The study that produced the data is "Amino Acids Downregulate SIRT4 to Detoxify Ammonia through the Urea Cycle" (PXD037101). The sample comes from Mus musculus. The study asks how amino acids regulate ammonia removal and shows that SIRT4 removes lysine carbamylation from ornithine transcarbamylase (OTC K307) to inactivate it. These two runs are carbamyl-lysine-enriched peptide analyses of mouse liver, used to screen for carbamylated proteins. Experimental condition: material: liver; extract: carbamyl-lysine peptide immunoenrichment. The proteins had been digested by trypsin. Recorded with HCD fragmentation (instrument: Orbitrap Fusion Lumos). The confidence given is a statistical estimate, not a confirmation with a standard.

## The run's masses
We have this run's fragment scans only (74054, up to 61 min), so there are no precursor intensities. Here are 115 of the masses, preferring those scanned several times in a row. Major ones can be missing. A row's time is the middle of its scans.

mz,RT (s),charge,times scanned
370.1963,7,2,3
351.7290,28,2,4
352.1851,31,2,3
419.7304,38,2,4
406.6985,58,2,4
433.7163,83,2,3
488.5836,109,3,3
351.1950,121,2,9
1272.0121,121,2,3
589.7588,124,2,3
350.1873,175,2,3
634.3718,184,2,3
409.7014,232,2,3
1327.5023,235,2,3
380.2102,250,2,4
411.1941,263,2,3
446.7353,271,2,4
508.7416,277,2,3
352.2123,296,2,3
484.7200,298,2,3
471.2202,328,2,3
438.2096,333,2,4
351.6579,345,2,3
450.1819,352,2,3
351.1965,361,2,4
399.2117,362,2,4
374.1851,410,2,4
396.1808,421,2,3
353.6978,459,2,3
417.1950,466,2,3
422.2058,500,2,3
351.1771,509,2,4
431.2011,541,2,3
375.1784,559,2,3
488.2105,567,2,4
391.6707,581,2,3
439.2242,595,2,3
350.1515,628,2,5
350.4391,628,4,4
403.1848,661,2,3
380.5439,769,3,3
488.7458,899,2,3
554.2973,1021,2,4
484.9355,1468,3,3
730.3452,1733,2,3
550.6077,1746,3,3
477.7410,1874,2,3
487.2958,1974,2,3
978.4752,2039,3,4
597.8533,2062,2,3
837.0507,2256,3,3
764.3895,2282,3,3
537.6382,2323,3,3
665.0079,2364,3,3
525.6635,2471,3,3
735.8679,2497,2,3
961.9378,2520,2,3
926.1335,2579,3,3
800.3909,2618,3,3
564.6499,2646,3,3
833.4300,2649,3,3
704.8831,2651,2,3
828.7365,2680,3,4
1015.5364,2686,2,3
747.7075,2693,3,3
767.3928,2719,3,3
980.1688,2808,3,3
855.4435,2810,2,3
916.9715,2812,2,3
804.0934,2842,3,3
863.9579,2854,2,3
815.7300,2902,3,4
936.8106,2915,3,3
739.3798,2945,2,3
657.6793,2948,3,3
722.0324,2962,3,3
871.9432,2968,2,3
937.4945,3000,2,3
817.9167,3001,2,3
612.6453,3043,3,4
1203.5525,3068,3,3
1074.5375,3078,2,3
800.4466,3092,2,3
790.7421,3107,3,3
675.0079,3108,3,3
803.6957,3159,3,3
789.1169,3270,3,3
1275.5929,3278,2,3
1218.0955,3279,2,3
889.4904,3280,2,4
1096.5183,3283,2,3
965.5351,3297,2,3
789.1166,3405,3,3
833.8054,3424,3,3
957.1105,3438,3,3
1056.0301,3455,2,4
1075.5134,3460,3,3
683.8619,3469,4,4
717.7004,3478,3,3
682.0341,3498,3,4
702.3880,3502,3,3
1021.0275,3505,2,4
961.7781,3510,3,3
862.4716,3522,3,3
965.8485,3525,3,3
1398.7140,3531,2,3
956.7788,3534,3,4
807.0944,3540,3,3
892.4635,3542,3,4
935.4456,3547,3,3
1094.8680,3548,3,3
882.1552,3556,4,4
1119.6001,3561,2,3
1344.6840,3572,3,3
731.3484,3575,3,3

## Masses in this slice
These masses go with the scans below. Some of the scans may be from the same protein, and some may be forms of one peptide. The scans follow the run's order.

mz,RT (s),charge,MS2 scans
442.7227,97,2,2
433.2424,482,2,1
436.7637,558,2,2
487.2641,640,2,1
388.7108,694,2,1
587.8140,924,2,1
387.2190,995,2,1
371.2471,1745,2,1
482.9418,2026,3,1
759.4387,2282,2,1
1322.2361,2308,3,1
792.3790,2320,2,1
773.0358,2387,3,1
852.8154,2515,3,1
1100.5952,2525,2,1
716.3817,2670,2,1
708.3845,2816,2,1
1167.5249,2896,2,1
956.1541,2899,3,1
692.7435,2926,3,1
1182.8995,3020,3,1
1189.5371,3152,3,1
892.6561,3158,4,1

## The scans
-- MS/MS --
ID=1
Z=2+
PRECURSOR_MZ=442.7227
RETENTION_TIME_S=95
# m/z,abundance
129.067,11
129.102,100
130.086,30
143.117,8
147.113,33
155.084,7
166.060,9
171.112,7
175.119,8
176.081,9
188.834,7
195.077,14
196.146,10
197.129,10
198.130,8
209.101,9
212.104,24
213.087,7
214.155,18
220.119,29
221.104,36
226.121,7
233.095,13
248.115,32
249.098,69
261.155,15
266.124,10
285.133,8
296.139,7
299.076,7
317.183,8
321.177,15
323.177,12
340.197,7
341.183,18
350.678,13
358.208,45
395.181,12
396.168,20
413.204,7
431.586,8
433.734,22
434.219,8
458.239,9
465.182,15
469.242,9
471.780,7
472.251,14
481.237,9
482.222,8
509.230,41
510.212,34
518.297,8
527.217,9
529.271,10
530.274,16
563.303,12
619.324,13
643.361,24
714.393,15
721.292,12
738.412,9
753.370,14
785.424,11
Hits: {"QHFNPNK": "99%"}
Source protein: Cytochrome P450 20A1 (Cyp20a1, Q8BKE6)
Fragment ions: [(147.113, "y1 +K"), (261.155, "y2 +N"), (358.208, "y3 +P"), (472.251, "y4 +N"), (619.324, "y5 +F"), (266.124, "b2 +QH"), (129.102, "y1-H2O"), (130.086, "y1-NH3"), (340.197, "y3-H2O"), (341.183, "y3-NH3"), (248.115, "b2-H2O"), (249.098, "b2-NH3"), (395.181, "b3-H2O"), (396.168, "b3-NH3"), (509.230, "b4-H2O"), (510.212, "b4-NH3")]

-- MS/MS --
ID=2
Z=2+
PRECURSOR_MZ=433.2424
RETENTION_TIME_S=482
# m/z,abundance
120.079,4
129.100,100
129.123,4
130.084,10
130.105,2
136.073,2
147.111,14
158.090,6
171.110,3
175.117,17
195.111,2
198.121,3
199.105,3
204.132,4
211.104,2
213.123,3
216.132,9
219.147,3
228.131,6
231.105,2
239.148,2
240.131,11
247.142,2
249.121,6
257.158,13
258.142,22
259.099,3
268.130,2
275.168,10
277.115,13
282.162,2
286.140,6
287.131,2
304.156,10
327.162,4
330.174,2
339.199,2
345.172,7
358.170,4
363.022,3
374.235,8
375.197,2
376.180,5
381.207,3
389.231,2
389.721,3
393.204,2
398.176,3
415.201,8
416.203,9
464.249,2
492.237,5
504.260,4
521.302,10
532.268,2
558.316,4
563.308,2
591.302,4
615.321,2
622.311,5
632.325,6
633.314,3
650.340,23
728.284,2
Hits: {"SKEFVQK": "99%"}
Source protein: Choline-phosphate cytidylyltransferase A (Pcyt1a, P49586)
Fragment ions: [(147.111, "y1 +K"), (275.168, "y2 +Q"), (374.235, "y3 +V"), (521.302, "y4 +F"), (650.340, "y5 +E"), (389.721, "y6^2 +K"), (216.132, "b2 +SK"), (345.172, "b3 +E"), (492.237, "b4 +F"), (591.302, "b5 +V"), (129.100, "y1-H2O"), (130.084, "y1-NH3"), (257.158, "y2-H2O"), (258.142, "y2-NH3"), (633.314, "y5-NH3"), (381.207, "y6-NH3^2"), (198.121, "b2-H2O"), (199.105, "b2-NH3"), (327.162, "b3-H2O"), (563.308, "a5"), (358.170, "internal EFV-H2O"), (375.197, "internal FVQ"), (376.180, "internal EFV"), (120.079, "imm(F)"), (130.105, "y1-H2O M+1")]

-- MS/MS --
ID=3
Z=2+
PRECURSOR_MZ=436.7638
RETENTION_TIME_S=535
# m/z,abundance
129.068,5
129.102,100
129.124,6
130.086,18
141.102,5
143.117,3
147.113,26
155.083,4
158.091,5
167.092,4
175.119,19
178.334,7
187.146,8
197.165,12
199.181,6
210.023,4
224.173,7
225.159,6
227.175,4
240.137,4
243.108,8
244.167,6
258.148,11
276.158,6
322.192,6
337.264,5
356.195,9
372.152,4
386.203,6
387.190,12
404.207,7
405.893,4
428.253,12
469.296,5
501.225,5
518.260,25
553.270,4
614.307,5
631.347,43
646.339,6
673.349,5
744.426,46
Hits: {"KLLNQEK": "99%"}
Source protein: ATP-dependent DNA/RNA helicase DHX36 (Dhx36, Q8VHK9)
Fragment ions: [(147.113, "y1 +K"), (276.158, "y2 +E"), (404.207, "y3 +Q"), (518.260, "y4 +N"), (631.347, "y5 +L"), (744.426, "y6 +L"), (129.102, "y1-H2O"), (130.086, "y1-NH3"), (258.148, "y2-H2O"), (386.203, "y3-H2O"), (387.190, "y3-NH3"), (501.225, "y4-NH3"), (614.307, "y5-NH3"), (224.173, "b2-H2O"), (225.159, "b2-NH3"), (337.264, "b3-H2O"), (428.253, "parent-NH3^2"), (199.181, "internal LL-CO"), (227.175, "internal LL"), (243.108, "internal NQ"), (356.195, "internal LNQ"), (372.152, "internal NQE")]

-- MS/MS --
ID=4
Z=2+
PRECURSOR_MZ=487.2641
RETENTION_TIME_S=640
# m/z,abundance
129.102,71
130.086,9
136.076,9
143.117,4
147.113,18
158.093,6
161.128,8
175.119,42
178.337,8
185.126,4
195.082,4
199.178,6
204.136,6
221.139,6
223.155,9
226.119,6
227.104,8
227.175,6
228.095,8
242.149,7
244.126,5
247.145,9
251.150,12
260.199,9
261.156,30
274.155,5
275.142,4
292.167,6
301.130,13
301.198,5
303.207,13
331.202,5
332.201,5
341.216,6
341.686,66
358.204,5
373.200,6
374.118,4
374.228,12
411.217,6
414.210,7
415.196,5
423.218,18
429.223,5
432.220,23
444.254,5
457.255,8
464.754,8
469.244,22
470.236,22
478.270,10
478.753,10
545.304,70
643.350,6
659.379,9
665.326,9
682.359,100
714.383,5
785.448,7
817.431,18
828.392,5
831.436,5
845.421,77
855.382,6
Hits: {"KYHLQER": "99%"}
Source protein: Choline-phosphate cytidylyltransferase A (Pcyt1a, P49586)
Fragment ions: [(175.119, "y1 +R"), (432.220, "y3 +QE"), (545.304, "y4 +L"), (682.359, "y5 +H"), (341.686, "y5^2"), (845.421, "y6 +Y"), (423.218, "y6^2"), (292.167, "b2 +KY"), (429.223, "b3 +H"), (158.093, "y1-NH3"), (414.210, "y3-H2O"), (415.196, "y3-NH3"), (665.326, "y5-NH3"), (828.392, "y6-NH3"), (274.155, "b2-H2O"), (275.142, "b2-NH3"), (411.217, "b3-H2O"), (478.753, "parent-NH3^2"), (223.155, "internal HL-CO"), (242.149, "internal LQ"), (251.150, "internal HL"), (301.130, "internal YH"), (136.076, "imm(Y)")]

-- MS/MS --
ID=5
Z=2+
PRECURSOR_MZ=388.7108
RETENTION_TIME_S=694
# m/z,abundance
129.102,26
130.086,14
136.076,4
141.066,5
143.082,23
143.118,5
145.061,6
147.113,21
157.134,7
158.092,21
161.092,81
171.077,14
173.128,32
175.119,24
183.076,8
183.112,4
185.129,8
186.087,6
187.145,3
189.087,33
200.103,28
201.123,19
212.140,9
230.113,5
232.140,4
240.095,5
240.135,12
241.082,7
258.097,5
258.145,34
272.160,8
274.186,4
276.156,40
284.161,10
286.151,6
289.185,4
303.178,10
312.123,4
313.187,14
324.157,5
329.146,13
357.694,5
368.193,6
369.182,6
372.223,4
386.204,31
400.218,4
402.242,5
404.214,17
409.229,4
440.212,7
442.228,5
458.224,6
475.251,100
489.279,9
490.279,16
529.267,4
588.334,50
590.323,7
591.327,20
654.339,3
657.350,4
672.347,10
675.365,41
Hits: {"TSLAQEK": "99%"}
Source protein: Glutamyl aminopeptidase (Enpep, P16406)
Fragment ions: [(147.113, "y1 +K"), (276.156, "y2 +E"), (404.214, "y3 +Q"), (475.251, "y4 +A"), (588.334, "y5 +L"), (675.365, "y6 +S"), (189.087, "b2 +TS"), (129.102, "y1-H2O"), (130.086, "y1-NH3"), (258.145, "y2-H2O"), (386.204, "y3-H2O"), (458.224, "y4-NH3"), (657.350, "y6-H2O"), (171.077, "b2-H2O"), (284.161, "b3-H2O"), (161.092, "a2"), (157.134, "internal LA-CO"), (173.128, "internal SL-CO"), (183.112, "internal SL-H2O"), (185.129, "internal LA"), (200.103, "internal AQ"), (201.123, "internal SL"), (272.160, "internal SLA"), (313.187, "internal LAQ"), (329.146, "internal AQE"), (400.218, "internal SLAQ"), (442.228, "internal LAQE")]

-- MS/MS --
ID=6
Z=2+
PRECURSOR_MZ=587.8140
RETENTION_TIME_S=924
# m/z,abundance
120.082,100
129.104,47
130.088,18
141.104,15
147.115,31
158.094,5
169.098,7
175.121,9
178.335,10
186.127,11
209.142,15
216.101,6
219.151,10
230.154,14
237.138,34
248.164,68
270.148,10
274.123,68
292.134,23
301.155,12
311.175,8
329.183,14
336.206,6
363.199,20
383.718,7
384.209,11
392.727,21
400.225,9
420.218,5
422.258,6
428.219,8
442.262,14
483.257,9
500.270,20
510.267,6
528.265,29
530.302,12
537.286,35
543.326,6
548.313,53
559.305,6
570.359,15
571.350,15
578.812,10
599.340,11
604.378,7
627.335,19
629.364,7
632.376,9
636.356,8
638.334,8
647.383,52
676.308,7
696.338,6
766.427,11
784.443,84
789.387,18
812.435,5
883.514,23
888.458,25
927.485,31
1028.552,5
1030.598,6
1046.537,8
Hits: {"GSFVHVK[Carbamidomethyl]DTK": "70%", "another sequence or form": "30%"}
Source protein: Pyrethroid hydrolase Ces2a (Ces2a, Q8QZR3), if the peptide is right
Fragment ions: [(147.115, "y1 +K"), (248.164, "y2 +T"), (548.313, "y4 +K[Carbamidomethyl]D"), (647.383, "y5 +V"), (784.443, "y6 +H"), (392.727, "y6^2"), (883.514, "y7 +V"), (442.262, "y7^2"), (292.134, "b3 +GSF"), (528.265, "b5 +VH"), (627.335, "b6 +V"), (927.485, "b8 +K[Carbamidomethyl]D"), (129.104, "y1-H2O"), (130.088, "y1-NH3"), (230.154, "y2-H2O"), (530.302, "y4-H2O"), (766.427, "y6-H2O"), (383.718, "y6-H2O^2"), (384.209, "y6-NH3^2"), (274.123, "b3-H2O"), (500.270, "a5"), (599.340, "a6"), (209.142, "internal VH-CO"), (237.138, "internal VH"), (301.155, "internal K[Carbamidomethyl]D"), (336.206, "internal VHV"), (400.225, "internal VK[Carbamidomethyl]D"), (422.258, "internal HVK[Carbamidomethyl]"), (537.286, "internal HVK[Carbamidomethyl]D"), (120.082, "imm(F)")]

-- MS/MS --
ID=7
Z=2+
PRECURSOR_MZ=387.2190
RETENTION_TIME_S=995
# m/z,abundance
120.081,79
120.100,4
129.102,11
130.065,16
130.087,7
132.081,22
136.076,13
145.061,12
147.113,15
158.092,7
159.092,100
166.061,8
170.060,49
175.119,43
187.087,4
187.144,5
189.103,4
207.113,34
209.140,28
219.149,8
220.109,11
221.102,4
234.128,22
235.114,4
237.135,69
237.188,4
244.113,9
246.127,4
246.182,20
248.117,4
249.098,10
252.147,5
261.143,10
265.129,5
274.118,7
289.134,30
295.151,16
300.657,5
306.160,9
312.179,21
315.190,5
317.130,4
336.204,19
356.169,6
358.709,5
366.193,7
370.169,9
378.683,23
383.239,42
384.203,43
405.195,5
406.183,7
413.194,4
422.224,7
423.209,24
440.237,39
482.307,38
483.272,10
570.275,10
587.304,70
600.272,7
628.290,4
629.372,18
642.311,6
Hits: {"GSFVHVK": "99%"}
Source protein: Pyrethroid hydrolase Ces2a (Ces2a, Q8QZR3)
Fragment ions: [(147.113, "y1 +K"), (246.182, "y2 +V"), (383.239, "y3 +H"), (482.307, "y4 +V"), (629.372, "y5 +F"), (315.190, "y5^2"), (358.709, "y6^2 +S"), (145.061, "b2 +GS"), (129.102, "y1-H2O"), (130.087, "y1-NH3"), (274.118, "b3-H2O"), (336.204, "internal VHV"), (384.203, "internal FVH"), (483.272, "internal FVHV"), (120.081, "imm(F)")]

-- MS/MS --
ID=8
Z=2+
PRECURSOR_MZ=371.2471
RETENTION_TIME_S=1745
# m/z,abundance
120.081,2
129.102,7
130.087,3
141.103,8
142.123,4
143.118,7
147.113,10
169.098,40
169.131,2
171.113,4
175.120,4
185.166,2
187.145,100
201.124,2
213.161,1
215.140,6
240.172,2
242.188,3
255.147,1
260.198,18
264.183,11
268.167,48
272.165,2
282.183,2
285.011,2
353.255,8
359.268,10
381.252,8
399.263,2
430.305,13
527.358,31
Hits: {"TLPAVLK": "95%"}
Source protein: Pyrethroid hydrolase Ces2a (Ces2a, Q8QZR3) (or a close relative)
Fragment ions: [(147.113, "y1 +K"), (260.198, "y2 +L"), (359.268, "y3 +V"), (430.305, "y4 +A"), (527.358, "y5 +P"), (264.183, "y5^2"), (215.140, "b2 +TL"), (129.102, "y1-H2O"), (130.087, "y1-NH3"), (242.188, "y2-H2O"), (187.145, "a2"), (141.103, "internal PA-CO"), (143.118, "internal AV-CO"), (169.098, "internal PA"), (171.113, "internal AV"), (185.166, "internal VL-CO"), (213.161, "internal VL"), (268.167, "internal PAV"), (282.183, "internal LPA"), (381.252, "internal LPAV")]

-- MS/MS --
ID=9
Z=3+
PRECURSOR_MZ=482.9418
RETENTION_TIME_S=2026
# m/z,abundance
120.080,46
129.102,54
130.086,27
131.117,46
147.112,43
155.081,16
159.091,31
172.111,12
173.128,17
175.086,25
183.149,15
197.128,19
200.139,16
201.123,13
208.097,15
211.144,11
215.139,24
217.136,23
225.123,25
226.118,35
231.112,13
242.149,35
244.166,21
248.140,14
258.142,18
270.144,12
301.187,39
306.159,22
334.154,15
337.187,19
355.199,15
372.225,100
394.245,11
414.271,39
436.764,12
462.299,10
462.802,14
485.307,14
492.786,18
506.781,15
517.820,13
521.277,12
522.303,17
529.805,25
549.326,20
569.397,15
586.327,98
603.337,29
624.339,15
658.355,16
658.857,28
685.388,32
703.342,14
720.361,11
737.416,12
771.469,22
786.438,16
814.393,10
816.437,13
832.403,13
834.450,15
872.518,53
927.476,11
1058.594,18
Hits: {"LQFWTK[Carbamidomethyl]TLPQK": "75%", "another sequence or form": "25%"}
Source protein: Pyrethroid hydrolase Ces2a (Ces2a, Q8QZR3) (or a close relative), if the peptide is right
Fragment ions: [(147.112, "y1 +K"), (372.225, "y3 +PQ"), (485.307, "y4 +L"), (771.469, "y6 +K[Carbamidomethyl]T"), (872.518, "y7 +T"), (436.764, "y7^2"), (1058.594, "y8 +W"), (529.805, "y8^2"), (603.337, "y9^2 +F"), (242.149, "b2 +LQ"), (129.102, "y1-H2O"), (130.086, "y1-NH3"), (258.142, "y2-NH3"), (355.199, "y3-NH3"), (658.355, "y10-H2O^2"), (658.857, "y10-NH3^2"), (225.123, "b2-NH3"), (120.080, "imm(F)"), (159.091, "imm(W)")]

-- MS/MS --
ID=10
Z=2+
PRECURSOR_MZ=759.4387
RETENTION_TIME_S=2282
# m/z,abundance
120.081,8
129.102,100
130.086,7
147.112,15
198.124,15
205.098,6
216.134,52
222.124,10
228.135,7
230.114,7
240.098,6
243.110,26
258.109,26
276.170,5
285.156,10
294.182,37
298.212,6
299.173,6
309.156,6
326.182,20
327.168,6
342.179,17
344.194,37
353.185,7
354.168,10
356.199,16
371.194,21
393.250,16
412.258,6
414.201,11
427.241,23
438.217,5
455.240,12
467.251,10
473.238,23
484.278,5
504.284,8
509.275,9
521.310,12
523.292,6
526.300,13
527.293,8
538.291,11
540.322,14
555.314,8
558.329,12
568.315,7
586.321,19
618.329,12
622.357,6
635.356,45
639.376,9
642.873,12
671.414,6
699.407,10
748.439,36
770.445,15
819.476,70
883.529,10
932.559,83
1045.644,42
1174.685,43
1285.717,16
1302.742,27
Hits: {"SKQEILAINQVFK": "99%"}
Source protein: Pyrethroid hydrolase Ces2a (Ces2a, Q8QZR3)
Fragment ions: [(147.112, "y1 +K"), (294.182, "y2 +F"), (393.250, "y3 +V"), (521.310, "y4 +Q"), (635.356, "y5 +N"), (748.439, "y6 +I"), (819.476, "y7 +A"), (932.559, "y8 +L"), (1045.644, "y9 +I"), (1174.685, "y10 +E"), (1302.742, "y11 +Q"), (216.134, "b2 +SK"), (344.194, "b3 +Q"), (473.238, "b4 +E"), (586.321, "b5 +I"), (699.407, "b6 +L"), (770.445, "b7 +A"), (883.529, "b8 +I"), (129.102, "y1-H2O"), (130.086, "y1-NH3"), (276.170, "y2-H2O"), (504.284, "y4-NH3"), (618.329, "y5-NH3"), (1285.717, "y11-NH3"), (642.873, "y11-H2O^2"), (198.124, "b2-H2O"), (326.182, "b3-H2O"), (327.168, "b3-NH3"), (568.315, "b5-H2O"), (558.329, "a5"), (671.414, "a6"), (228.135, "internal IN"), (230.114, "internal QE-CO"), (240.098, "internal QE-H2O"), (243.110, "internal NQ"), (258.109, "internal QE"), (298.212, "internal ILA"), (299.173, "internal AIN"), (342.179, "internal NQV"), (353.185, "internal QEI-H2O"), (371.194, "internal QEI"), (412.258, "internal LAIN"), (484.278, "internal QEIL"), (120.081, "imm(F)")]

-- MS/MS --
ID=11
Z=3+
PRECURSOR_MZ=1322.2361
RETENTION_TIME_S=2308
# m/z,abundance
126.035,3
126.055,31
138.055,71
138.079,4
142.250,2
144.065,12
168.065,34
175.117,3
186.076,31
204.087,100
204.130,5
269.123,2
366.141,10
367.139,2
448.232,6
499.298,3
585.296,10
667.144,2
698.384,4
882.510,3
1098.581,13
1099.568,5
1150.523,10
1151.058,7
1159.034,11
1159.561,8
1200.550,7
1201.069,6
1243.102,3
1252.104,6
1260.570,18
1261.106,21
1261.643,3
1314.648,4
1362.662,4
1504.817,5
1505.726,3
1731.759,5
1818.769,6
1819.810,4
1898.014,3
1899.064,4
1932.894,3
Hits: {"TVANLSGC[Carbamidomethyl]EATDSEALIHC[Carbamidomethyl]LR plus an N-glycan near 1648 Da; its composition is open": "90%"}
Source protein: Pyrethroid hydrolase Ces2a (Ces2a, Q8QZR3)
Fragment ions: [(175.117, "y1 +R"), (448.232, "y3 +C[Carbamidomethyl]L"), (585.296, "y4 +H"), (698.384, "y5 +I"), (882.510, "y7 +AL"), (1098.581, "y9 +SE"), (1314.648, "y11 +TD"), (1731.759, "y15"), (138.055, "HexNAc fragment oxonium"), (144.065, "HexNAc fragment oxonium"), (168.065, "HexNAc-2H2O oxonium"), (186.076, "HexNAc-H2O oxonium"), (204.087, "HexNAc oxonium"), (366.141, "HexHexNAc oxonium"), (1159.034, "Y0^2"), (1260.570, "Y1^2")]

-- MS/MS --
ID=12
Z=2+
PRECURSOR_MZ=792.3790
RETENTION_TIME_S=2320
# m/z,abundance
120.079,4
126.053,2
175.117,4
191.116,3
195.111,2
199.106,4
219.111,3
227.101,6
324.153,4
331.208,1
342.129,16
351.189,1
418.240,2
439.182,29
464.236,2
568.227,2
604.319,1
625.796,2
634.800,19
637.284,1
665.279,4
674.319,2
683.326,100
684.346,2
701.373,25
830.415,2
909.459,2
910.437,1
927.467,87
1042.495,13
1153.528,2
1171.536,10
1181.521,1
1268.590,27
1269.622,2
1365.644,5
Hits: {"FAPPEDPEPWSGVR": "99%"}
Source protein: Pyrethroid hydrolase Ces2a (Ces2a, Q8QZR3)
Fragment ions: [(175.117, "y1 +R"), (331.208, "y3 +GV"), (418.240, "y4 +S"), (604.319, "y5 +W"), (701.373, "y6 +P"), (830.415, "y7 +E"), (927.467, "y8 +P"), (464.236, "y8^2"), (1042.495, "y9 +D"), (1171.536, "y10 +E"), (1268.590, "y11 +P"), (634.800, "y11^2"), (1365.644, "y12 +P"), (683.326, "y12^2"), (219.111, "b2 +FA"), (684.346, "y6-NH3"), (909.459, "y8-H2O"), (910.437, "y8-NH3"), (1153.528, "y10-H2O"), (625.796, "y11-H2O^2"), (674.319, "y12-H2O^2"), (191.116, "a2"), (195.111, "internal PP"), (199.106, "internal PE-CO"), (227.101, "internal PE"), (324.153, "internal PPE"), (342.129, "internal PED"), (439.182, "internal PPED"), (568.227, "internal PEDPE"), (665.279, "internal PPEDPE"), (120.079, "imm(F)")]

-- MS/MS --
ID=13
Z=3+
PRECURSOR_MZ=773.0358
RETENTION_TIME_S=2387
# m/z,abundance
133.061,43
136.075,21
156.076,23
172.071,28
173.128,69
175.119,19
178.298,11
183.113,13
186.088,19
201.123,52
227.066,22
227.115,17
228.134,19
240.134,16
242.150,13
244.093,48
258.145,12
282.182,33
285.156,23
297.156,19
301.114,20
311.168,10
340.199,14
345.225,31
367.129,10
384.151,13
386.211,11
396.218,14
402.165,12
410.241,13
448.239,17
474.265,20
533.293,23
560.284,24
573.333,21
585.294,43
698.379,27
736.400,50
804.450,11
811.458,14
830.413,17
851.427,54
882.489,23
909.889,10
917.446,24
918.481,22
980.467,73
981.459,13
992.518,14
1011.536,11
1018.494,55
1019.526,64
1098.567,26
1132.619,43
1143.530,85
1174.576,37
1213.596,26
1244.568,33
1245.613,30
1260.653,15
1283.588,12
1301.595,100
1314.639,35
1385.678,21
Hits: {"TVANLSGC[Carbamidomethyl]EATDSEALIHC[Carbamidomethyl]LR": "99%"}
Source protein: Pyrethroid hydrolase Ces2a (Ces2a, Q8QZR3)
Fragment ions: [(175.119, "y1 +R"), (448.239, "y3 +C[Carbamidomethyl]L"), (585.294, "y4 +H"), (698.379, "y5 +I"), (811.458, "y6 +L"), (882.489, "y7 +A"), (1011.536, "y8 +E"), (1098.567, "y9 +S"), (1213.596, "y10 +D"), (1314.639, "y11 +T"), (1385.678, "y12 +A"), (201.123, "b2 +TV"), (183.113, "b2-H2O"), (173.128, "a2"), (240.134, "internal LSG-H2O"), (258.145, "internal LSG")]
Probably co-isolated: GNIQLTNSAISDALK (2+, m/z 772.92): b2 172.071, b3 285.156, y5 533.293, y8 804.450, y9 918.481, y11 1132.619

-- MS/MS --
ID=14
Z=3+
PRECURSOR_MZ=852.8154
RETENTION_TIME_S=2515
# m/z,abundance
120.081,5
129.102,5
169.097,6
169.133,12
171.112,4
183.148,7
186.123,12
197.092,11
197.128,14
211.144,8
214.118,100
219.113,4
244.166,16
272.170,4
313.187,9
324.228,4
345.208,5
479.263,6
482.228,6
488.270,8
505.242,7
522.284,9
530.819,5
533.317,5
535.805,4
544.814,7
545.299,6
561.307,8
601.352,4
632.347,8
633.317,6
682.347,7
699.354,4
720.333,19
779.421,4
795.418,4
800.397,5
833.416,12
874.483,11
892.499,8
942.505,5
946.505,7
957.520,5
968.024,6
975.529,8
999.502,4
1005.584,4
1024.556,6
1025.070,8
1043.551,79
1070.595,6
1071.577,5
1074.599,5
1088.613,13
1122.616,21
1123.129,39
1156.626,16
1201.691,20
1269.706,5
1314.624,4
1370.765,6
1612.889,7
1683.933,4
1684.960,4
Hits: {"VNVPVIGGHAGK[Carbamidomethyl]TIIPLISQC[Carbamidomethyl]TPK": "70%", "another sequence or form": "30%"}
Source protein: Malate dehydrogenase, mitochondrial (Mdh2, P08249), if the peptide is right
Fragment ions: [(244.166, "y2 +PK"), (345.208, "y3 +T"), (505.242, "y4 +C[Carbamidomethyl]"), (720.333, "y6 +SQ"), (833.416, "y7 +I"), (946.505, "y8 +L"), (1043.551, "y9 +P"), (522.284, "y9^2"), (1156.626, "y10 +I"), (1269.706, "y11 +I"), (1370.765, "y12 +T"), (1612.889, "y14 +GK[Carbamidomethyl]"), (1683.933, "y15 +A"), (968.024, "y18^2 +GGH"), (1024.556, "y19^2 +I"), (1122.616, "y21^2 +PV"), (214.118, "b2 +VN"), (313.187, "b3 +V"), (129.102, "y1-H2O"), (197.092, "b2-NH3"), (186.123, "a2"), (169.133, "internal VP-CO"), (171.112, "internal IG"), (183.148, "internal IP-CO"), (197.128, "internal VP"), (211.144, "internal IP"), (324.228, "internal IIP")]

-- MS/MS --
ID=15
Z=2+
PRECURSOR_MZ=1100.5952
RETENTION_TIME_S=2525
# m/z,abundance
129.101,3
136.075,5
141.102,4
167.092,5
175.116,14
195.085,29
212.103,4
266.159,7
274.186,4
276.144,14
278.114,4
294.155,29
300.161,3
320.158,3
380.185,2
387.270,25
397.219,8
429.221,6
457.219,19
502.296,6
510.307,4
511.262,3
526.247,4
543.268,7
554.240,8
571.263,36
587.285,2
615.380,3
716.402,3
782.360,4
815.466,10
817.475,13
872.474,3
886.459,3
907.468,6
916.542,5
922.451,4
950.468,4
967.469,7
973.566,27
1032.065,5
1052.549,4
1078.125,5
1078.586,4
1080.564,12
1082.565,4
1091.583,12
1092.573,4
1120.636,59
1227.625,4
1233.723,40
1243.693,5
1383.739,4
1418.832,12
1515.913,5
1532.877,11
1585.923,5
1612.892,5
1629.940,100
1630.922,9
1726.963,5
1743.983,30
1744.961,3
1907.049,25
Hits: {"HGVYNPNK[Carbamidomethyl]IFGVTTLDIVR": "90%"}
Source protein: Malate dehydrogenase, mitochondrial (Mdh2, P08249)
Fragment ions: [(175.116, "y1 +R"), (274.186, "y2 +V"), (387.270, "y3 +I"), (502.296, "y4 +D"), (615.380, "y5 +L"), (817.475, "y7 +TT"), (916.542, "y8 +V"), (973.566, "y9 +G"), (1120.636, "y10 +F"), (1233.723, "y11 +I"), (1418.832, "y12 +K[Carbamidomethyl]"), (1532.877, "y13 +N"), (1629.940, "y14 +P"), (815.466, "y14^2"), (1743.983, "y15 +N"), (1907.049, "y16 +Y"), (1032.065, "y18^2 +GV"), (195.085, "b2 +HG"), (294.155, "b3 +V"), (457.219, "b4 +Y"), (571.263, "b5 +N"), (782.360, "b7 +PN"), (967.469, "b8 +K[Carbamidomethyl]"), (1080.564, "b9 +I"), (1227.625, "b10 +F"), (907.468, "b16^2"), (1612.892, "y14-NH3"), (1726.963, "y15-NH3"), (276.144, "b3-H2O"), (554.240, "b5-NH3"), (167.092, "a2"), (266.159, "a3"), (429.221, "a4"), (543.268, "a5"), (1091.583, "parent-H2O^2"), (212.103, "internal NP"), (278.114, "internal YN"), (320.158, "internal GVY"), (397.219, "internal PNK[Carbamidomethyl]"), (511.262, "internal NPNK[Carbamidomethyl]"), (136.075, "imm(Y)")]

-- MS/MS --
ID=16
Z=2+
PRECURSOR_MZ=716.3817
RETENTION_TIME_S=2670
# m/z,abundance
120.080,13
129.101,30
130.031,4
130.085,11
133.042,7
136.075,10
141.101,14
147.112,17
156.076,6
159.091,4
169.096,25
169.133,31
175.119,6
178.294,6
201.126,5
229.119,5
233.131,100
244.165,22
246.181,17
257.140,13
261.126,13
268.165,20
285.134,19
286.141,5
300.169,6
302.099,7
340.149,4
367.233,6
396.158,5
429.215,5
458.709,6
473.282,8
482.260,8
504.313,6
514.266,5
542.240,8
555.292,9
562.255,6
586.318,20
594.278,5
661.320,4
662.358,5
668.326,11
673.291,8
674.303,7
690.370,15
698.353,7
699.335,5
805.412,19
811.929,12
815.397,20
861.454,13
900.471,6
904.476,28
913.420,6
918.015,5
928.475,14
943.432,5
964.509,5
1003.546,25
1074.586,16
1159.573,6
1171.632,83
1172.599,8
Hits: {"M[Oxidation]IPAVVDGEFLPK": "99%"}
Source protein: Pyrethroid hydrolase Ces2a (Ces2a, Q8QZR3)
Fragment ions: [(147.112, "y1 +K"), (244.165, "y2 +P"), (504.313, "y4 +FL"), (690.370, "y6 +GE"), (805.412, "y7 +D"), (904.476, "y8 +V"), (1003.546, "y9 +V"), (1074.586, "y10 +A"), (1171.632, "y11 +P"), (586.318, "y11^2"), (261.126, "b2 +M[Oxidation]I"), (429.215, "b4 +PA"), (129.101, "y1-H2O"), (130.085, "y1-NH3"), (233.131, "a2"), (141.101, "internal PA-CO"), (169.096, "internal PA"), (268.165, "internal PAV"), (302.099, "internal DGE"), (367.233, "internal PAVV"), (482.260, "internal PAVVD"), (120.080, "imm(F)")]

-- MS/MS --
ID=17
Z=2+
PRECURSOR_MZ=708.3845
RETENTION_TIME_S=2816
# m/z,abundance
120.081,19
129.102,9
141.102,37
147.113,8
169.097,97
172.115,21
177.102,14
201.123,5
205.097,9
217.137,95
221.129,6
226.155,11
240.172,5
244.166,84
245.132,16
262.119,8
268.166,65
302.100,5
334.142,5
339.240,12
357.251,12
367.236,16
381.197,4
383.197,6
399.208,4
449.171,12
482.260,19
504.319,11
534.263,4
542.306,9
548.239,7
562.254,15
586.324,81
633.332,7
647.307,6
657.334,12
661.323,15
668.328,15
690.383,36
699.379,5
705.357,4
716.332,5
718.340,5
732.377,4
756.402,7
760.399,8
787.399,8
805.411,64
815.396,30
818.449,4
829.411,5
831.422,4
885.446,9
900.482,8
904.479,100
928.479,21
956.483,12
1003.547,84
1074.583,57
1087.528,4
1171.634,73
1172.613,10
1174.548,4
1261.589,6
Relative to scan 16, the neutral mass is about 15.99 Da lighter. Shared peaks include scan 16's y4, y6, y7, y8, y9, y10, y11 and y11^2. Shifted by that mass: that scan's b2 to 245.132.
Hits: {"MIPAVVDGEFLPK": "99%"}
Source protein: Pyrethroid hydrolase Ces2a (Ces2a, Q8QZR3)
Fragment ions: [(147.113, "y1 +K"), (244.166, "y2 +P"), (357.251, "y3 +L"), (504.319, "y4 +F"), (690.383, "y6 +GE"), (805.411, "y7 +D"), (904.479, "y8 +V"), (1003.547, "y9 +V"), (1074.583, "y10 +A"), (1171.634, "y11 +P"), (586.324, "y11^2"), (245.132, "b2 +MI"), (1172.613, "b11"), (129.102, "y1-H2O"), (226.155, "y2-H2O"), (339.240, "y3-H2O"), (787.399, "y7-H2O"), (217.137, "a2"), (699.379, "parent-H2O^2"), (141.102, "internal PA-CO"), (169.097, "internal PA"), (268.166, "internal PAV"), (302.100, "internal DGE"), (334.142, "internal GEF"), (367.236, "internal PAVV"), (482.260, "internal PAVVD"), (120.081, "imm(F)")]

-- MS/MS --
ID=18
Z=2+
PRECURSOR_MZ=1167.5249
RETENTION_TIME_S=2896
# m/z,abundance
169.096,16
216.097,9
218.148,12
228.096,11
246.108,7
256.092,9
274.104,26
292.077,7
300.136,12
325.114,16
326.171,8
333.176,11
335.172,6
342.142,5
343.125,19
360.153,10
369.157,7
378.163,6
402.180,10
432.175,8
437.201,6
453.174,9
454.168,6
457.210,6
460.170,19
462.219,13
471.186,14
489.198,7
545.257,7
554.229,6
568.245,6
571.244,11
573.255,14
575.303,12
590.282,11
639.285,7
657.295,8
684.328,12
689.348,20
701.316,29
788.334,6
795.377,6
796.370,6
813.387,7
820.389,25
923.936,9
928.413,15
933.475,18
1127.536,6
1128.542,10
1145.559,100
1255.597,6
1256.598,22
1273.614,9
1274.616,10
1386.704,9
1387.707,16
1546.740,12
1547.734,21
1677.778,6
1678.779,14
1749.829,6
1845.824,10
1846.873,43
Hits: {"DGTSQPAMC[Carbamidomethyl]LQPDIMNLEDAK": "99%"}
Source protein: Pyrethroid hydrolase Ces2a (Ces2a, Q8QZR3)
Fragment ions: [(218.148, "y2 +AK"), (333.176, "y3 +D"), (462.219, "y4 +E"), (575.303, "y5 +L"), (689.348, "y6 +N"), (820.389, "y7 +M"), (933.475, "y8 +I"), (1145.559, "y10 +PD"), (1273.614, "y11 +Q"), (1386.704, "y12 +L"), (1546.740, "y13 +C[Carbamidomethyl]"), (1677.778, "y14 +M"), (1845.824, "y16 +PA"), (274.104, "b3 +DGT"), (489.198, "b5 +SQ"), (657.295, "b7 +PA"), (788.334, "b8 +M"), (1127.536, "y10-H2O"), (1128.542, "y10-NH3"), (1255.597, "y11-H2O"), (1256.598, "y11-NH3"), (256.092, "b3-H2O"), (343.125, "b4-H2O"), (471.186, "b5-H2O"), (568.245, "b6-H2O"), (639.285, "b7-H2O"), (246.108, "a3"), (216.097, "internal SQ"), (292.077, "internal MC[Carbamidomethyl]"), (326.171, "internal PDI"), (402.180, "internal C[Carbamidomethyl]LQ"), (457.210, "internal PDIM"), (460.170, "internal PAMC[Carbamidomethyl]"), (573.255, "internal PAMC[Carbamidomethyl]L"), (701.316, "internal PAMC[Carbamidomethyl]LQ"), (1274.616, "y11 M+1"), (1547.734, "y13 M+1")]

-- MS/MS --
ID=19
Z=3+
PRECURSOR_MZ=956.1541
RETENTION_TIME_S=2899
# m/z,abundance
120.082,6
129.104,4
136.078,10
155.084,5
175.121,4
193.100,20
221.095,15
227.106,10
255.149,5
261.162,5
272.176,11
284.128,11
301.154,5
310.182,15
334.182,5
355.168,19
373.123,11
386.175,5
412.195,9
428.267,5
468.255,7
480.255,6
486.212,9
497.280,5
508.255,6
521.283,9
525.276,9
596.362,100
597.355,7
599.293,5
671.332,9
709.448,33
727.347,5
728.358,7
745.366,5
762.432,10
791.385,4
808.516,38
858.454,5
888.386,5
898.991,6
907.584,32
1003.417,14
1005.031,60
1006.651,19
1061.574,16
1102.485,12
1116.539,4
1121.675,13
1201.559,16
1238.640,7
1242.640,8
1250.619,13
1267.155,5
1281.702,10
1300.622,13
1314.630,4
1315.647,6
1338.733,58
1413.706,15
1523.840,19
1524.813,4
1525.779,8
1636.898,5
Hits: {"GYLGPEQLPDC[Carbamidomethyl]LK[Carbamidomethyl]GC[Carbamidomethyl]DVVVIPAGVPR": "90%"}
Source protein: Malate dehydrogenase, mitochondrial (Mdh2, P08249)
Fragment ions: [(175.121, "y1 +R"), (272.176, "y2 +P"), (428.267, "y4 +GV"), (596.362, "y6 +PA"), (709.448, "y7 +I"), (808.516, "y8 +V"), (907.584, "y9 +V"), (1006.651, "y10 +V"), (1121.675, "y11 +D"), (1281.702, "y12 +C[Carbamidomethyl]"), (1338.733, "y13 +G"), (1523.840, "y14 +K[Carbamidomethyl]"), (762.432, "y14^2"), (898.991, "y16^2 +C[Carbamidomethyl]L"), (1005.031, "y18^2 +PD"), (1061.574, "y19^2 +L"), (1238.640, "y22^2 +PEQ"), (1267.155, "y23^2 +G"), (221.095, "b2 +GY"), (334.182, "b3 +L"), (745.366, "b7"), (858.454, "b8 +L"), (255.149, "y2-NH3"), (599.293, "b6-H2O"), (727.347, "b7-H2O"), (193.100, "a2"), (155.084, "internal GP"), (227.106, "internal PE"), (284.128, "internal GPE"), (355.168, "internal PEQ"), (373.123, "internal PDC[Carbamidomethyl]"), (468.255, "internal PEQL"), (486.212, "internal LPDC[Carbamidomethyl]"), (136.078, "imm(Y)")]

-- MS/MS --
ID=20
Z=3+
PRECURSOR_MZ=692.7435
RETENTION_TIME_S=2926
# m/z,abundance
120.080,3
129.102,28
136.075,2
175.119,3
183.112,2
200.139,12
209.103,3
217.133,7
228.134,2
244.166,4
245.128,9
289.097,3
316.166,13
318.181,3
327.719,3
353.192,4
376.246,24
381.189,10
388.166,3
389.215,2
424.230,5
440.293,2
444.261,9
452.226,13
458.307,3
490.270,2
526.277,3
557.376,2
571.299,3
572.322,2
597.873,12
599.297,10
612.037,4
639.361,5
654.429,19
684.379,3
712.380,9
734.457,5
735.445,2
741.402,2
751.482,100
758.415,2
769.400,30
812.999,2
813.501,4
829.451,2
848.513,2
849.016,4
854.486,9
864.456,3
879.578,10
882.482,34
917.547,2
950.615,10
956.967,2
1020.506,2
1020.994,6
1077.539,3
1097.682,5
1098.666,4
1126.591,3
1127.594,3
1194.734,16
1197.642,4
Hits: {"SGVHAFLGIPFAKPPVGLLR": "99%"}
Source protein: Pyrethroid hydrolase Ces2a (Ces2a, Q8QZR3)
Fragment ions: [(175.119, "y1 +R"), (458.307, "y4 +GLL"), (557.376, "y5 +V"), (654.429, "y6 +P"), (327.719, "y6^2"), (751.482, "y7 +P"), (376.246, "y7^2"), (879.578, "y8 +K"), (440.293, "y8^2"), (950.615, "y9 +A"), (1097.682, "y10 +F"), (1194.734, "y11 +P"), (597.873, "y11^2"), (812.999, "y15^2"), (848.513, "y16^2 +A"), (381.189, "b4"), (452.226, "b5 +A"), (599.297, "b6 +F"), (712.380, "b7 +L"), (769.400, "b8 +G"), (882.482, "b9 +I"), (490.270, "b10^2 +P"), (1126.591, "b11 +F"), (1197.642, "b12 +A"), (734.457, "y7-NH3"), (353.192, "a4"), (424.230, "a5"), (571.299, "a6"), (684.379, "a7"), (741.402, "a8"), (854.486, "a9"), (200.139, "internal AK"), (209.103, "internal HA"), (217.133, "internal PF-CO"), (245.128, "internal PF"), (316.166, "internal PFA"), (318.181, "internal FLG"), (444.261, "internal PFAK"), (120.080, "imm(F)"), (849.016, "y16^2 M+1"), (1127.594, "b11 M+1")]

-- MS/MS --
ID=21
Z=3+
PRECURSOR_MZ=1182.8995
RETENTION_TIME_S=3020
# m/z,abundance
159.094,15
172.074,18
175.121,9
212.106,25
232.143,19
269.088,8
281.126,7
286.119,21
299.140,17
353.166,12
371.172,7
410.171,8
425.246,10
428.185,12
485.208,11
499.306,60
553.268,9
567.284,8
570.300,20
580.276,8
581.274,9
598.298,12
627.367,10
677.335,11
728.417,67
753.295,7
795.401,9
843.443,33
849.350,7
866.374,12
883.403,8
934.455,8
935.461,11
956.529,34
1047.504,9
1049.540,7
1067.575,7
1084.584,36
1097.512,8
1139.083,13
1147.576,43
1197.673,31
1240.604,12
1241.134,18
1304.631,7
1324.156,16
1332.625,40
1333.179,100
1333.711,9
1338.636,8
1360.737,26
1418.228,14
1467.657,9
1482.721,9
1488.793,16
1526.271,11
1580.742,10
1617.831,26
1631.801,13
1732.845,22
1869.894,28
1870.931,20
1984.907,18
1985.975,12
Hits: {"NGNPNSEGLPSWPVLDHDEQYLQLDTQPAVGR": "99%"}
Source protein: Pyrethroid hydrolase Ces2a (Ces2a, Q8QZR3)
Fragment ions: [(175.121, "y1 +R"), (232.143, "y2 +G"), (499.306, "y5 +PAV"), (627.367, "y6 +Q"), (728.417, "y7 +T"), (843.443, "y8 +D"), (956.529, "y9 +L"), (1084.584, "y10 +Q"), (1197.673, "y11 +L"), (1360.737, "y12 +Y"), (1488.793, "y13 +Q"), (1617.831, "y14 +E"), (1732.845, "y15 +D"), (1869.894, "y16 +H"), (935.461, "y16^2"), (1049.540, "y18^2 +LD"), (1147.576, "y20^2 +PV"), (1240.604, "y21^2 +W"), (172.074, "b2 +NG"), (286.119, "b3 +N"), (883.403, "b9"), (1067.575, "y10-NH3"), (1139.083, "y20-NH3^2"), (1324.156, "y23-NH3^2"), (269.088, "b3-NH3"), (753.295, "b8-NH3"), (866.374, "b9-NH3"), (1332.625, "b13-H2O"), (212.106, "internal NP"), (281.126, "internal PNS-H2O"), (299.140, "internal PNS"), (425.246, "internal PVLD"), (428.185, "internal PNSE"), (485.208, "internal PNSEG"), (677.335, "internal PVLDHD"), (159.094, "imm(W)")]

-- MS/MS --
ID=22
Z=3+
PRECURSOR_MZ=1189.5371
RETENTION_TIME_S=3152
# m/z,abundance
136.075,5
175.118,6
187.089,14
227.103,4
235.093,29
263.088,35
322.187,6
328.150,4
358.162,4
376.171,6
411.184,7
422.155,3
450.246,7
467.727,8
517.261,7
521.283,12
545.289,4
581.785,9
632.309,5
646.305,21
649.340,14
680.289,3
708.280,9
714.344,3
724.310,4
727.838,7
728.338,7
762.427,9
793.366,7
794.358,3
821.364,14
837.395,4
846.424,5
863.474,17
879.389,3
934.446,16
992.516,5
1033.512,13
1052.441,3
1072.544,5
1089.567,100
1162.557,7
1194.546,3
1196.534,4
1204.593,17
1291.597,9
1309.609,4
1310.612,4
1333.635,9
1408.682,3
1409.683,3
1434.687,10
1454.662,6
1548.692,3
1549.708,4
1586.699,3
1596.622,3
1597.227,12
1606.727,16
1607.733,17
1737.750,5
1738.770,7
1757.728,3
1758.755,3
Hits: {"MMLPPEC[Carbamidomethyl]SHLLVEEYMGDTEDPETLQAQFR": "99%"}
Source protein: Pyrethroid hydrolase Ces2a (Ces2a, Q8QZR3)
Fragment ions: [(175.118, "y1 +R"), (322.187, "y2 +F"), (450.246, "y3 +Q"), (521.283, "y4 +A"), (649.340, "y5 +Q"), (762.427, "y6 +L"), (863.474, "y7 +T"), (992.516, "y8 +E"), (1089.567, "y9 +P"), (545.289, "y9^2"), (1204.593, "y10 +D"), (1333.635, "y11 +E"), (1434.687, "y12 +T"), (1549.708, "y13 +D"), (1606.727, "y14 +G"), (263.088, "b2 +MM"), (376.171, "b3 +L"), (1196.534, "b10"), (1309.609, "b11 +L"), (1408.682, "b12 +V"), (632.309, "y5-NH3"), (1072.544, "y9-NH3"), (358.162, "b3-H2O"), (1291.597, "b11-H2O"), (646.305, "b11-H2O^2"), (235.093, "a2"), (227.103, "internal PE"), (328.150, "internal PET"), (422.155, "internal EEY"), (708.280, "internal PPEC[Carbamidomethyl]SH"), (724.310, "internal PEC[Carbamidomethyl]SHL"), (136.075, "imm(Y)"), (1310.612, "b11 M+1"), (1409.683, "b12 M+1"), (1607.733, "y14 M+1")]

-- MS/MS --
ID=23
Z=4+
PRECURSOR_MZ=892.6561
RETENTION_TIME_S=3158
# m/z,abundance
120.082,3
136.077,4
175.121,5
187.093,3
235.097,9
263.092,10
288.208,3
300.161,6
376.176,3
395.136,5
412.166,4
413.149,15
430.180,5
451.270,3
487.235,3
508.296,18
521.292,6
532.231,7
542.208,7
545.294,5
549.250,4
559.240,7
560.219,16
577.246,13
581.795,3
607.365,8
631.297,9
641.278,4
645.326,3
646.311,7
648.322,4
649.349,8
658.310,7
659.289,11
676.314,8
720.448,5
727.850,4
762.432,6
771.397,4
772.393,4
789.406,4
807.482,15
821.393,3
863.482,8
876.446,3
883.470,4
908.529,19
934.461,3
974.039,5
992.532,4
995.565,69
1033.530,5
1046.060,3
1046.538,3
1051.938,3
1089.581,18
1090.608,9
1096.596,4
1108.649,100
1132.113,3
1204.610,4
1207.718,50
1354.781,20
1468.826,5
Hits: {"MMLPPEC[Carbamidomethyl]SHLLVEEYMGDTEDPETLQAQFR picked at isotope +1": "90%"}
Source protein: Pyrethroid hydrolase Ces2a (Ces2a, Q8QZR3)
Fragment ions: [(175.121, "y1 +R"), (521.292, "y4 +AQF"), (649.349, "y5 +Q"), (762.432, "y6 +L"), (863.482, "y7 +T"), (992.532, "y8 +E"), (1089.581, "y9 +P"), (545.294, "y9^2"), (1204.610, "y10 +D"), (263.092, "b2 +MM"), (376.176, "b3 +L"), (646.311, "b11-H2O^2"), (235.097, "a2"), (120.082, "imm(F)"), (136.077, "imm(Y)")]

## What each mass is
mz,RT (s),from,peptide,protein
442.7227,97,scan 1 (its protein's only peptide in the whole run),QHFNPNK,Cyp20a1 (rests on one peptide)
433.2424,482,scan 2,SKEFVQK,Pcyt1a
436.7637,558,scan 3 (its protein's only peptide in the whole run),KLLNQEK,Dhx36 (rests on one peptide)
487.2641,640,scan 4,KYHLQER,Pcyt1a
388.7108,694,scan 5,TSLAQEK,Enpep
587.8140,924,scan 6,GSFVHVK[Carbamidomethyl]DTK (uncertain),"Ces2a, if the peptide is right"
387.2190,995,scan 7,GSFVHVK,Ces2a
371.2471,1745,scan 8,TLPAVLK,Ces2a (or a close relative)
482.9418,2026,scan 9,LQFWTK[Carbamidomethyl]TLPQK (uncertain),"Ces2a (or a close relative), if the peptide is right"
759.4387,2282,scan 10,SKQEILAINQVFK,Ces2a
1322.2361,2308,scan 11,"TVANLSGC[Carbamidomethyl]EATDSEALIHC[Carbamidomethyl]LR, glycosylated (about 1648 Da of glycan, composition uncertain)",Ces2a
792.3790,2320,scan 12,FAPPEDPEPWSGVR,Ces2a
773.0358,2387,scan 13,TVANLSGC[Carbamidomethyl]EATDSEALIHC[Carbamidomethyl]LR,Ces2a
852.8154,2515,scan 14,VNVPVIGGHAGK[Carbamidomethyl]TIIPLISQC[Carbamidomethyl]TPK (uncertain),"Mdh2, if the peptide is right"
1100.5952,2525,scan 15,HGVYNPNK[Carbamidomethyl]IFGVTTLDIVR,Mdh2
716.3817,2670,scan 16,M[Oxidation]IPAVVDGEFLPK,Ces2a
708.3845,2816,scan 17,MIPAVVDGEFLPK,Ces2a
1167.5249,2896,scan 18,DGTSQPAMC[Carbamidomethyl]LQPDIMNLEDAK,Ces2a
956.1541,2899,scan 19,GYLGPEQLPDC[Carbamidomethyl]LK[Carbamidomethyl]GC[Carbamidomethyl]DVVVIPAGVPR,Mdh2
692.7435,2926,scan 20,SGVHAFLGIPFAKPPVGLLR,Ces2a
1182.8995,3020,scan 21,NGNPNSEGLPSWPVLDHDEQYLQLDTQPAVGR,Ces2a
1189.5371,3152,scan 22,MMLPPEC[Carbamidomethyl]SHLLVEEYMGDTEDPETLQAQFR,Ces2a
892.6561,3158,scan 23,MMLPPEC[Carbamidomethyl]SHLLVEEYMGDTEDPETLQAQFR picked at isotope +1,Ces2a

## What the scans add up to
- Scans 2 and 4: 2 peptides of Choline-phosphate cytidylyltransferase A (Pcyt1a, P49586). These scans cover residues 239-245 and 260-266 of its 367 residues.
- Scans 7, 8, 10, 11, 12, 13, 16, 17, 18, 20, 21, 22 and 23: 10 peptides of Pyrethroid hydrolase Ces2a (Ces2a, Q8QZR3). These scans cover residues 43-49, 53-107, 272-292, 295-320, 366-372, 378-407 and 496-527 of its 558 residues. 1 of the peptides could also come from a close relative. Scans 6 and 9 may belong here too.
- Scans 15 and 19: 2 peptides of Malate dehydrogenase, mitochondrial (Mdh2, P08249). These scans cover residues 79-104 and 158-176 of its 338 residues. Scan 14 may belong here too.